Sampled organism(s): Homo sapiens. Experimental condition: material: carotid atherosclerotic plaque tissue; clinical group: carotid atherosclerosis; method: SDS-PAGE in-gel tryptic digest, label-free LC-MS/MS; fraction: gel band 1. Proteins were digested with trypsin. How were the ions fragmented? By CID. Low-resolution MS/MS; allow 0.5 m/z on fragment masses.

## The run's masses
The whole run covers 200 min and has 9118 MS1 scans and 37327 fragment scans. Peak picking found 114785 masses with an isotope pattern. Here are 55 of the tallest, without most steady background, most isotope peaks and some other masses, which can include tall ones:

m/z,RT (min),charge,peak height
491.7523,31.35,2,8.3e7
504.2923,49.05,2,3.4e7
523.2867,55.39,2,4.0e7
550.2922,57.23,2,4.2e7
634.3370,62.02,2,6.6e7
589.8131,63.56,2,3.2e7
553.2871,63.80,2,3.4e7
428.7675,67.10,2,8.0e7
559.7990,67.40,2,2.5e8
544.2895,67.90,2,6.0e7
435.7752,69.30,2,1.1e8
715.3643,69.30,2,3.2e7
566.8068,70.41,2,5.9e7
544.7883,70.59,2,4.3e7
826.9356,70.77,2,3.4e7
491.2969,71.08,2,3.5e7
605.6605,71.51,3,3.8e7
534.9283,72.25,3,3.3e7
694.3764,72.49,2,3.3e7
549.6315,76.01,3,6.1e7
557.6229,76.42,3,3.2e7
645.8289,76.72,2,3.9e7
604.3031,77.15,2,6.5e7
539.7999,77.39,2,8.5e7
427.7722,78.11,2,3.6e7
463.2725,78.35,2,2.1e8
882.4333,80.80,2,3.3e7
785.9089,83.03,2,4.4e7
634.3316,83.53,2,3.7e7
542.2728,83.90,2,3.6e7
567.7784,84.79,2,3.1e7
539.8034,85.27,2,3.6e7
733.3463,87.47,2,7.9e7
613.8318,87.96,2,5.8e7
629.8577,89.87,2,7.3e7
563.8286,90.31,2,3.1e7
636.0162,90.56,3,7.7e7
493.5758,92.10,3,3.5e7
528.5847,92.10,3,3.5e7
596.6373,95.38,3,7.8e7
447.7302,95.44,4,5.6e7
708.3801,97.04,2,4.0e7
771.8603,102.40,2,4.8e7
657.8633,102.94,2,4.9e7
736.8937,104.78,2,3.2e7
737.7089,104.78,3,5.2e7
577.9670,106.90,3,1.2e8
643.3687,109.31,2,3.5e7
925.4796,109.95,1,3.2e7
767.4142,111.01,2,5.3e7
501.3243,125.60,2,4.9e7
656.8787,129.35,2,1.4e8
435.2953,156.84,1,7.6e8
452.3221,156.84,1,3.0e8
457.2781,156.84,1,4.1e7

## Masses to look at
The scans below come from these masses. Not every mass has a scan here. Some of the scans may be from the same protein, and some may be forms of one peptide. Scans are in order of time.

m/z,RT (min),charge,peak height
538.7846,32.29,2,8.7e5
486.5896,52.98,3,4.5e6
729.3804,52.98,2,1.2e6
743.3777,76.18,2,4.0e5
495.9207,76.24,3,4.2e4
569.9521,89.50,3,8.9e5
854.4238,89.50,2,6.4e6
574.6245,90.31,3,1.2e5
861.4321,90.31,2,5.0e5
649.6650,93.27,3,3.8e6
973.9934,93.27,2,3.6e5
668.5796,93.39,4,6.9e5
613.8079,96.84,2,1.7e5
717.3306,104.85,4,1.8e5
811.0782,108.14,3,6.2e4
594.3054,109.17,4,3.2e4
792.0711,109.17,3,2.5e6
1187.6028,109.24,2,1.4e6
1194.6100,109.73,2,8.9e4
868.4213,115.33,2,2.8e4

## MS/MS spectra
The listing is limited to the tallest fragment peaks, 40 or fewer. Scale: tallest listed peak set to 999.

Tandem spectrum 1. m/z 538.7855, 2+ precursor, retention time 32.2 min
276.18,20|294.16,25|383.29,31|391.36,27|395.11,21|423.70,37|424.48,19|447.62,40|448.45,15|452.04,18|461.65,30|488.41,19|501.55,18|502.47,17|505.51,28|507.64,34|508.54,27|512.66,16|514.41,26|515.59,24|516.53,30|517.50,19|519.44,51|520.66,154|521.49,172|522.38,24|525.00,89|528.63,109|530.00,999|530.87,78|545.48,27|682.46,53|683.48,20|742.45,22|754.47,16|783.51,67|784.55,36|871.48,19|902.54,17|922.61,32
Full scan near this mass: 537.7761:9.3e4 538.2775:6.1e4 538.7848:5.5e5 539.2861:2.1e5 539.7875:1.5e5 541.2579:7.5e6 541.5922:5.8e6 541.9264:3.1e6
Potential peptides: {"(fo)-HQTHGSLLR": "leaning, 75%"}
Protein: Basement membrane-specific heparan sulfate proteoglycan core protein (HSPG2, P98160), if the peptide is right
Assigned peaks:
276.18,20 b2-H2O|294.16,25 b2|383.29,31 n/a|391.36,27 n/a|395.11,21 b3|423.70,37 n/a|424.48,19 n/a|447.62,40 n/a|448.45,15 n/a|452.04,18 n/a|461.65,30 n/a|488.41,19 n/a|501.55,18 n/a|502.47,17 n/a|505.51,28 n/a|507.64,34 n/a|508.54,27 n/a|512.66,16 n/a|514.41,26 b4-H2O|515.59,24 n/a|516.53,30 n/a|517.50,19 n/a|519.44,51 n/a|520.66,154 n/a|521.49,172 n/a|522.38,24 n/a|525.00,89 n/a|528.63,109 n/a|530.00,999 parent-H2O^2|530.87,78 n/a|545.48,27 y5|682.46,53 y6|683.48,20 y6 M+1|742.45,22 n/a|754.47,16 n/a|783.51,67 y7|784.55,36 y7 M+1|871.48,19 n/a|902.54,17 b8|922.61,32 n/a

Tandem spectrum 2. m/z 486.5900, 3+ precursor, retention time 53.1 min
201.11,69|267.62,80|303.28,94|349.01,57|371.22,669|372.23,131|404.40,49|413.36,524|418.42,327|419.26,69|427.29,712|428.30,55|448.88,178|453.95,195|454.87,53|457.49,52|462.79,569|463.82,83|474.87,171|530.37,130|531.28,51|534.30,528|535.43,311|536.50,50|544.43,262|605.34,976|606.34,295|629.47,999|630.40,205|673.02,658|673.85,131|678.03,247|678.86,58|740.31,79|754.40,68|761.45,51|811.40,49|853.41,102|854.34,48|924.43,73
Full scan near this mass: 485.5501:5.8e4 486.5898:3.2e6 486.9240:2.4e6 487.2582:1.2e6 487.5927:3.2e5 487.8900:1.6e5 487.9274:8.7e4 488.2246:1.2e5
Potential peptides: {"LSGSHSQGVAYPVR": "confident, 99%"}
Protein: Basement membrane-specific heparan sulfate proteoglycan core protein (HSPG2, P98160)
Assigned peaks:
201.11,69 b2|267.62,80 y4^2|303.28,94 y5^2|349.01,57 n/a|371.22,669 y3|372.23,131 y3 M+1|404.40,49 n/a|413.36,524 n/a|418.42,327 b9-H2O^2|419.26,69 n/a|427.29,712 b9^2|428.30,55 n/a|448.88,178 y13^3|453.95,195 b10-H2O^2|454.87,53 n/a|457.49,52 n/a|462.79,569 b10^2|463.82,83 n/a|474.87,171 n/a|530.37,130 n/a|531.28,51 n/a|534.30,528 y4|535.43,311 n/a|536.50,50 n/a|544.43,262 b11^2|605.34,976 y5|606.34,295 y5 M+1|629.47,999 y12^2|630.40,205 n/a|673.02,658 y13^2|673.85,131 n/a|678.03,247 n/a|678.86,58 n/a|740.31,79 n/a|754.40,68 b8|761.45,51 y7|811.40,49 n/a|853.41,102 b9|854.34,48 b9 M+1|924.43,73 b10

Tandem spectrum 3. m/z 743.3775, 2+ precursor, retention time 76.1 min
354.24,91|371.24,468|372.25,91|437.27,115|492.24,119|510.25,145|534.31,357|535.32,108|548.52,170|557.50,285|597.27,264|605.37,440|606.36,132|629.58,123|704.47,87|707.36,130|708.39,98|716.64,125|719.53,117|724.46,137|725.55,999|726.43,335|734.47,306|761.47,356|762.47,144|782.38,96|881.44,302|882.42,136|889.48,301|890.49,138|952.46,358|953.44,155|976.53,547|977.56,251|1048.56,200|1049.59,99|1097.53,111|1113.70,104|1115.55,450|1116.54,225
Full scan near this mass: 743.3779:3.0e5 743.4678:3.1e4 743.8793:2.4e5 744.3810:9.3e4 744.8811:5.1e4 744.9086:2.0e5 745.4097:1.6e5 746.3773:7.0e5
Compared with scan 2, the neutral mass is about 27.99 Da heavier. Shared peaks include that scan's y3, y4, y5, y7 and y12^2. Moved by the same mass: that scan's b8 to 782.38, b9 to 881.44, b10 to 952.46.
Potential peptides: {"(fo)-LSGSHSQGVAYPVR": "fairly confident, 85%"}
Protein: Basement membrane-specific heparan sulfate proteoglycan core protein (HSPG2, P98160)
Assigned peaks:
354.24,91 y3-NH3|371.24,468 y3|372.25,91 y3 M+1|437.27,115 n/a|492.24,119 b5-H2O|510.25,145 b5|534.31,357 y4|535.32,108 y4 M+1|548.52,170 n/a|557.50,285 y10^2|597.27,264 b6|605.37,440 y5|606.36,132 y5 M+1|629.58,123 y12^2|704.47,87 y6|707.36,130 b7-H2O|708.39,98 n/a|716.64,125 n/a|719.53,117 n/a|724.46,137 n/a|725.55,999 n/a|726.43,335 n/a|734.47,306 parent-H2O^2|761.47,356 y7|762.47,144 y7 M+1|782.38,96 b8|881.44,302 b9|882.42,136 b9 M+1|889.48,301 y8|890.49,138 y8 M+1|952.46,358 b10|953.44,155 b10 M+1|976.53,547 y9|977.56,251 y9 M+1|1048.56,200 n/a|1049.59,99 n/a|1097.53,111 b11-H2O|1113.70,104 y10|1115.55,450 b11|1116.54,225 b11 M+1

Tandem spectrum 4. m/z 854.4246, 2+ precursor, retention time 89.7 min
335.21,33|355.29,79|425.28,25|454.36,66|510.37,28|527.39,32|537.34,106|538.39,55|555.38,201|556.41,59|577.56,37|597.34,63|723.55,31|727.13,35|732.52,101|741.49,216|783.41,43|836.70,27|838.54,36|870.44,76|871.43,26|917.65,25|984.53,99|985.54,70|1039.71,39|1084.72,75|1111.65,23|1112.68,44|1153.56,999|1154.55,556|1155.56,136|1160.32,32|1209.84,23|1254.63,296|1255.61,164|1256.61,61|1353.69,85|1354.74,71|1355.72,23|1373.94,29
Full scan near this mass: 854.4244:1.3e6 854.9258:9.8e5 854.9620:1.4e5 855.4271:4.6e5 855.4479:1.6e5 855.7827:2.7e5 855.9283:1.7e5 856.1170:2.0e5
Potential peptides: {"LLQVTPADSGEYVC(cam)R": "confident, 99%"}
Protein: Basement membrane-specific heparan sulfate proteoglycan core protein (HSPG2, P98160)
Assigned peaks:
335.21,33 y2|355.29,79 b3|425.28,25 n/a|454.36,66 b4|510.37,28 n/a|527.39,32 a5|537.34,106 b5-H2O|538.39,55 n/a|555.38,201 b5|556.41,59 b5 M+1|577.56,37 n/a|597.34,63 y4|723.55,31 b7|727.13,35 n/a|732.52,101 y13-H2O^2|741.49,216 y13^2|783.41,43 y6|836.70,27 n/a|838.54,36 b8|870.44,76 y7|871.43,26 y7 M+1|917.65,25 n/a|984.53,99 n/a|985.54,70 n/a|1039.71,39 n/a|1084.72,75 n/a|1111.65,23 b11|1112.68,44 n/a|1153.56,999 y10|1154.55,556 y10 M+1|1155.56,136 n/a|1160.32,32 n/a|1209.84,23 n/a|1254.63,296 y11|1255.61,164 y11 M+1|1256.61,61 n/a|1353.69,85 y12|1354.74,71 y12 M+1|1355.72,23 n/a|1373.94,29 n/a

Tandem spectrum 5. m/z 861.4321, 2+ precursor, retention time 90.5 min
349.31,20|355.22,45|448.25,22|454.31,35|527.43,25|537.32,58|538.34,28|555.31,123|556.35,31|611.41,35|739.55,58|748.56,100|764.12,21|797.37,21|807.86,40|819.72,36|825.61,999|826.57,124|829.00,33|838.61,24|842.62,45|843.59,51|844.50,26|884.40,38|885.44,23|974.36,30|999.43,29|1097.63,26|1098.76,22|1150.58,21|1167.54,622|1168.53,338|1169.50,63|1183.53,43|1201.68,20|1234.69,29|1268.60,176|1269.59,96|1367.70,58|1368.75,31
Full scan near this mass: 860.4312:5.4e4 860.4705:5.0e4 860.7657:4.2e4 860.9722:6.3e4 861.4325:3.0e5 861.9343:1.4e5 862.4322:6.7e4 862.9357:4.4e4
Against scan 4, the neutral mass is about 14.01 Da heavier. Recurring here: that scan's b3, b4, b5 and b8. Shifted by that mass: scan 4's y2 to 349.31, y4 to 611.41, y6 to 797.37, y7 to 884.40, y10 to 1167.54.
Potential peptides: {"LLQVTPADSGEYVC(cam)R(me)": "fairly confident, 85%"}
Protein: Basement membrane-specific heparan sulfate proteoglycan core protein (HSPG2, P98160)
Assigned peaks:
349.31,20 y2|355.22,45 b3|448.25,22 y3|454.31,35 b4|527.43,25 a5|537.32,58 b5-H2O|538.34,28 n/a|555.31,123 b5|556.35,31 b5 M+1|611.41,35 y4|739.55,58 n/a|748.56,100 y13^2|764.12,21 n/a|797.37,21 y6|807.86,40 n/a|819.72,36 n/a|825.61,999 n/a|826.57,124 n/a|829.00,33 n/a|838.61,24 b8|842.62,45 n/a|843.59,51 n/a|844.50,26 n/a|884.40,38 y7|885.44,23 y7 M+1|974.36,30 n/a|999.43,29 y8|1097.63,26 n/a|1098.76,22 n/a|1150.58,21 y10-NH3|1167.54,622 y10|1168.53,338 y10 M+1|1169.50,63 n/a|1183.53,43 n/a|1201.68,20 n/a|1234.69,29 n/a|1268.60,176 y11|1269.59,96 y11 M+1|1367.70,58 y12|1368.75,31 y12 M+1

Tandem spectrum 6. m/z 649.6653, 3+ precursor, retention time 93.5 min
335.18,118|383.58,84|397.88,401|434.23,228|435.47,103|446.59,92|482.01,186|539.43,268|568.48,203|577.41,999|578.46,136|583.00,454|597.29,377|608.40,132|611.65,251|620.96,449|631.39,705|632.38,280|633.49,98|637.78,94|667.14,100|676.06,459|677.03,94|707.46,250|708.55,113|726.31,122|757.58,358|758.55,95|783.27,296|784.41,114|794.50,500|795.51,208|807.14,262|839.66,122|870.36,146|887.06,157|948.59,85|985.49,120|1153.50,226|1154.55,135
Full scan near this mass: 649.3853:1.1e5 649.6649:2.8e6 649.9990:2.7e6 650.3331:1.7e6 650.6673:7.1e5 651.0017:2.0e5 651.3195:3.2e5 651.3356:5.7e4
Potential peptides: {"LRLPQVSPADSGEYVC(cam)R": "confident, 99%"}
Protein: Basement membrane-specific heparan sulfate proteoglycan core protein (HSPG2, P98160)
Assigned peaks:
335.18,118 y2|383.58,84 n/a|397.88,401 b7^2|434.23,228 y3|435.47,103 n/a|446.59,92 b8^2|482.01,186 b9^2|539.43,268 b10^2|568.48,203 n/a|577.41,999 y10^2|578.46,136 n/a|583.00,454 b11^2|597.29,377 y4|608.40,132 b5|611.65,251 n/a|620.96,449 y11^2|631.39,705 n/a|632.38,280 n/a|633.49,98 n/a|637.78,94 n/a|667.14,100 n/a|676.06,459 b13^2|677.03,94 n/a|707.46,250 b6|708.55,113 b6 M+1|726.31,122 y5|757.58,358 b14^2|758.55,95 n/a|783.27,296 y6|784.41,114 y6 M+1|794.50,500 b7|795.51,208 b7 M+1|807.14,262 b15^2|839.66,122 y15^2|870.36,146 y7|887.06,157 b16^2|948.59,85 n/a|985.49,120 y8|1153.50,226 y10|1154.55,135 y10 M+1

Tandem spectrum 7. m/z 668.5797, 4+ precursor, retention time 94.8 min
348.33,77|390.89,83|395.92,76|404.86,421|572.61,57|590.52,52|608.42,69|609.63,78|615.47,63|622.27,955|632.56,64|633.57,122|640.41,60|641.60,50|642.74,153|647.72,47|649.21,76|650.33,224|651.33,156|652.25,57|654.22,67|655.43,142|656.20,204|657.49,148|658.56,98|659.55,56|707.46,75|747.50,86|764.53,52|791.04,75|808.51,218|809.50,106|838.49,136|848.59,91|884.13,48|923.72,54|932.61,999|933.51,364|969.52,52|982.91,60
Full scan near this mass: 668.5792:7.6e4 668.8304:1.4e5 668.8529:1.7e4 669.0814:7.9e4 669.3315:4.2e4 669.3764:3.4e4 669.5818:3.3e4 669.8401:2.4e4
Potential peptides: {"LRIPQVTPADSGEYVC(cam)HVSN(deam)GAGSR": "fairly confident, 90%"}
Protein: Basement membrane-specific heparan sulfate proteoglycan core protein (HSPG2, P98160)
Assigned peaks:
348.33,77 n/a|390.89,83 n/a|395.92,76 n/a|404.86,421 b7^2|572.61,57 n/a|590.52,52 n/a|608.42,69 b5|609.63,78 n/a|615.47,63 n/a|622.27,955 y18^3|632.56,64 n/a|633.57,122 n/a|640.41,60 n/a|641.60,50 n/a|642.74,153 n/a|647.72,47 n/a|649.21,76 y7|650.33,224 n/a|651.33,156 n/a|652.25,57 n/a|654.22,67 y12^2|655.43,142 n/a|656.20,204 n/a|657.49,148 n/a|658.56,98 n/a|659.55,56 n/a|707.46,75 b6|747.50,86 y14^2|764.53,52 b14^2|791.04,75 y15^2|808.51,218 b7|809.50,106 b7 M+1|838.49,136 n/a|848.59,91 y16^2|884.13,48 y17^2|923.72,54 n/a|932.61,999 y18^2|933.51,364 n/a|969.52,52 n/a|982.91,60 y19^2

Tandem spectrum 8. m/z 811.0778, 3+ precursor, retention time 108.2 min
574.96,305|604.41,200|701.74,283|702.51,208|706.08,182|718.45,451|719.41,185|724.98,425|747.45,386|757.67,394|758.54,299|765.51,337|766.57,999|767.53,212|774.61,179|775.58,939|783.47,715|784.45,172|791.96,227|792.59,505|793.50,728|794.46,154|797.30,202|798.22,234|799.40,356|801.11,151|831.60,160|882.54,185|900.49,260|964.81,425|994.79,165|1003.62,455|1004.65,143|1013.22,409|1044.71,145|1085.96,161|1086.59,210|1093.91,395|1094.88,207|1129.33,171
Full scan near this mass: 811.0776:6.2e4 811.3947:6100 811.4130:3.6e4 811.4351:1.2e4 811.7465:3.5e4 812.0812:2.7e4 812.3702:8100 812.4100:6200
Potential peptides: {"IESSSPTVVEGQTLD(cam)LNC(cam)VVAR": "fairly confident, 85%"}
Protein: Basement membrane-specific heparan sulfate proteoglycan core protein (HSPG2, P98160)
Assigned peaks:
574.96,305 n/a|604.41,200 y5|701.74,283 n/a|702.51,208 n/a|706.08,182 b14-H2O^2|718.45,451 y6|719.41,185 y6 M+1|724.98,425 n/a|747.45,386 n/a|757.67,394 n/a|758.54,299 n/a|765.51,337 n/a|766.57,999 y13^2|767.53,212 n/a|774.61,179 n/a|775.58,939 n/a|783.47,715 b8-H2O|784.45,172 b8-H2O M+1|791.96,227 b15-H2O^2|792.59,505 n/a|793.50,728 n/a|794.46,154 n/a|797.30,202 n/a|798.22,234 n/a|799.40,356 n/a|801.11,151 b15^2|831.60,160 y7|882.54,185 b9-H2O|900.49,260 b9|964.81,425 y17^2|994.79,165 b18^2|1003.62,455 y8|1004.65,143 y8 M+1|1013.22,409 n/a|1044.71,145 n/a|1085.96,161 n/a|1086.59,210 b11|1093.91,395 b20^2|1094.88,207 n/a|1129.33,171 b21^2

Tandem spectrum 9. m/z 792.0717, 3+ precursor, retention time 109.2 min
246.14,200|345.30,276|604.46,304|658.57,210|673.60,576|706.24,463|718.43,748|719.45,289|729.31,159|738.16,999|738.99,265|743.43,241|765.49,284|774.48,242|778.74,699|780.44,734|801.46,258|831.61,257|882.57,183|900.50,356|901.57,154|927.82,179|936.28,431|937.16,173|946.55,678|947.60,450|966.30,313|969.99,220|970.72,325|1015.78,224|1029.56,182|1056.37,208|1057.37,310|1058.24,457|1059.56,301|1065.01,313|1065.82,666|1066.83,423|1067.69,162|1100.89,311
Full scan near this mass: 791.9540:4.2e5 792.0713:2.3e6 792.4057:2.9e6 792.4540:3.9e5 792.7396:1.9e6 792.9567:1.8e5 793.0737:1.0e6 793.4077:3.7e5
Compared with scan 8, this peptide measures about 57.02 Da lighter. The peaks in common include that scan's b9, y5, y6 and y7. Moved by the same mass, divided by the ion's charge: scan 8's b11 to 1029.56 (b10 here), b18^2 to 966.30, b20^2 to 1065.01, b21^2 to 1100.89, y8 to 946.55.
Potential peptides: {"IESSSPTVVEGQTLDLNC(cam)VVAR": "confident, 99%"}
Protein: Basement membrane-specific heparan sulfate proteoglycan core protein (HSPG2, P98160)
Assigned peaks:
246.14,200 y2|345.30,276 y3|604.46,304 y5|658.57,210 b13^2|673.60,576 y12^2|706.24,463 n/a|718.43,748 y6|719.45,289 y6 M+1|729.31,159 n/a|738.16,999 y13^2|738.99,265 n/a|743.43,241 n/a|765.49,284 n/a|774.48,242 n/a|778.74,699 n/a|780.44,734 n/a|801.46,258 b8|831.61,257 y7|882.57,183 b9-H2O|900.50,356 b9|901.57,154 b9 M+1|927.82,179 n/a|936.28,431 y17^2|937.16,173 n/a|946.55,678 y8|947.60,450 y8 M+1|966.30,313 b18^2|969.99,220 n/a|970.72,325 n/a|1015.78,224 b19^2|1029.56,182 b10|1056.37,208 b20-H2O^2|1057.37,310 n/a|1058.24,457 n/a|1059.56,301 y9|1065.01,313 b20^2|1065.82,666 n/a|1066.83,423 n/a|1067.69,162 n/a|1100.89,311 b21^2

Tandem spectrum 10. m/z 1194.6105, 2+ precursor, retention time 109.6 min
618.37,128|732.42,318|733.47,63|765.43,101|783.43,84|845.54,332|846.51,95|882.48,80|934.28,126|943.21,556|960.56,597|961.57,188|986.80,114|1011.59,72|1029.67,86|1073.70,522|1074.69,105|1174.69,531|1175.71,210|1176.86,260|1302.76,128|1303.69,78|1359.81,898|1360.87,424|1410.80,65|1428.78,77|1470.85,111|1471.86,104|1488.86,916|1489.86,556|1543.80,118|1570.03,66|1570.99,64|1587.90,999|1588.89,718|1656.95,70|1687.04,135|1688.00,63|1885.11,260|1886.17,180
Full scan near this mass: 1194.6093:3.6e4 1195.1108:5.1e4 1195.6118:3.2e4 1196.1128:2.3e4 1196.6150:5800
Against scan 9, the neutral mass is about 14.01 Da heavier. The peaks in common include scan 9's b10. Moved by the same mass: scan 9's y5 to 618.37, y6 to 732.42, y7 to 845.54, y8 to 960.56, y9 to 1073.70.
Potential peptides: {"IESSSPTVVEGQTLDLNC(pam)VVAR": "leaning, 70%"}
Protein: Basement membrane-specific heparan sulfate proteoglycan core protein (HSPG2, P98160), if the peptide is right
Assigned peaks:
618.37,128 y5|732.42,318 y6|733.47,63 y6 M+1|765.43,101 n/a|783.43,84 b8-H2O|845.54,332 y7|846.51,95 y7 M+1|882.48,80 b9-H2O|934.28,126 y17-H2O^2|943.21,556 y17^2|960.56,597 y8|961.57,188 y8 M+1|986.80,114 y18^2|1011.59,72 b10-H2O|1029.67,86 b10|1073.70,522 y9|1074.69,105 y9 M+1|1174.69,531 y10|1175.71,210 y10 M+1|1176.86,260 n/a|1302.76,128 y11|1303.69,78 y11 M+1|1359.81,898 y12|1360.87,424 y12 M+1|1410.80,65 b14-H2O|1428.78,77 b14|1470.85,111 y13-H2O|1471.86,104 y13-H2O M+1|1488.86,916 y13|1489.86,556 y13 M+1|1543.80,118 b15|1570.03,66 y14-H2O|1570.99,64 y14-H2O M+1|1587.90,999 y14|1588.89,718 y14 M+1|1656.95,70 b16|1687.04,135 y15|1688.00,63 y15 M+1|1885.11,260 y17|1886.17,180 y17 M+1

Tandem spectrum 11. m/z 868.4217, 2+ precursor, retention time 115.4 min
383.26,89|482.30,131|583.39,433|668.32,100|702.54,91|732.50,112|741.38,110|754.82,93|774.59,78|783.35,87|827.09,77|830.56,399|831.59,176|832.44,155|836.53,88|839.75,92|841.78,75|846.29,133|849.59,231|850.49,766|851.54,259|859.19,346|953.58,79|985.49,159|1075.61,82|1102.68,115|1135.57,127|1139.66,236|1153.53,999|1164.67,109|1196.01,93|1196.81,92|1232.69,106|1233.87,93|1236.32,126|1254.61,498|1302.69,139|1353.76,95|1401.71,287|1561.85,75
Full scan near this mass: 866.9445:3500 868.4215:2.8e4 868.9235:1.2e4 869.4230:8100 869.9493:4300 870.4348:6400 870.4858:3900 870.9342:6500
Relative to scan 4, the neutral mass is about 27.99 Da heavier. Shared peaks include that scan's y6, y10, y11, y12 and y13^2. Shifted by that mass: that scan's b3 to 383.26, b4 to 482.30, b5 to 583.39, b11 to 1139.66.
Potential peptides: {"(fo)-LLQVTPADSGEYVC(cam)R": "fairly confident, 90%"}
Protein: Basement membrane-specific heparan sulfate proteoglycan core protein (HSPG2, P98160)
Assigned peaks:
383.26,89 b3|482.30,131 b4|583.39,433 b5|668.32,100 y12-H2O^2|702.54,91 n/a|732.50,112 y13-H2O^2|741.38,110 y13^2|754.82,93 n/a|774.59,78 n/a|783.35,87 y6|827.09,77 n/a|830.56,399 n/a|831.59,176 n/a|832.44,155 n/a|836.53,88 n/a|839.75,92 n/a|841.78,75 n/a|846.29,133 n/a|849.59,231 b8-NH3|850.49,766 n/a|851.54,259 n/a|859.19,346 parent-H2O^2|953.58,79 b9|985.49,159 y8|1075.61,82 n/a|1102.68,115 n/a|1135.57,127 y10-H2O|1139.66,236 b11|1153.53,999 y10|1164.67,109 n/a|1196.01,93 n/a|1196.81,92 n/a|1232.69,106 n/a|1233.87,93 n/a|1236.32,126 n/a|1254.61,498 y11|1302.69,139 b12|1353.76,95 y12|1401.71,287 b13|1561.85,75 b14

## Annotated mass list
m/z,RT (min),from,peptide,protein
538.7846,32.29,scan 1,(fo)-HQTHGSLLR (uncertain),"HSPG2, if the peptide is right"
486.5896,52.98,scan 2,LSGSHSQGVAYPVR,HSPG2
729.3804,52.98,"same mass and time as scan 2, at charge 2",LSGSHSQGVAYPVR,HSPG2
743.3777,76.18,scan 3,(fo)-LSGSHSQGVAYPVR,HSPG2
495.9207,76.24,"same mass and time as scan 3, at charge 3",(fo)-LSGSHSQGVAYPVR,HSPG2
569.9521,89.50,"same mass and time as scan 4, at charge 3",LLQVTPADSGEYVC(cam)R,HSPG2
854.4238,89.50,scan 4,LLQVTPADSGEYVC(cam)R,HSPG2
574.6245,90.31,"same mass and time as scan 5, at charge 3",LLQVTPADSGEYVC(cam)R(me),HSPG2
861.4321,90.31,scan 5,LLQVTPADSGEYVC(cam)R(me),HSPG2
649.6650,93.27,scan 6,LRLPQVSPADSGEYVC(cam)R,HSPG2
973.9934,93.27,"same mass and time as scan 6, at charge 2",LRLPQVSPADSGEYVC(cam)R,HSPG2
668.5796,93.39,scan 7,LRIPQVTPADSGEYVC(cam)HVSN(deam)GAGSR,HSPG2
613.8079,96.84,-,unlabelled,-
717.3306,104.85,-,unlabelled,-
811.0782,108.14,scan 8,IESSSPTVVEGQTLD(cam)LNC(cam)VVAR,HSPG2
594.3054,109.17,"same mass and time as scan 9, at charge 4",IESSSPTVVEGQTLDLNC(cam)VVAR,HSPG2
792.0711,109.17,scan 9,IESSSPTVVEGQTLDLNC(cam)VVAR,HSPG2
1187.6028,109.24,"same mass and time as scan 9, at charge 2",IESSSPTVVEGQTLDLNC(cam)VVAR,HSPG2
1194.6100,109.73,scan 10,IESSSPTVVEGQTLDLNC(pam)VVAR (uncertain),"HSPG2, if the peptide is right"
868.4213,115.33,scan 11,(fo)-LLQVTPADSGEYVC(cam)R,HSPG2

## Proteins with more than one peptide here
- Scans 2, 3, 4, 5, 6, 7, 8, 9 and 11: 5 peptides of Basement membrane-specific heparan sulfate proteoglycan core protein (HSPG2, P98160). These scans cover residues 2102-2118, 2490-2504, 2524-2537, 2585-2609 and 2634-2655 of its 4391 residues. Scans 1 and 10 may belong here too.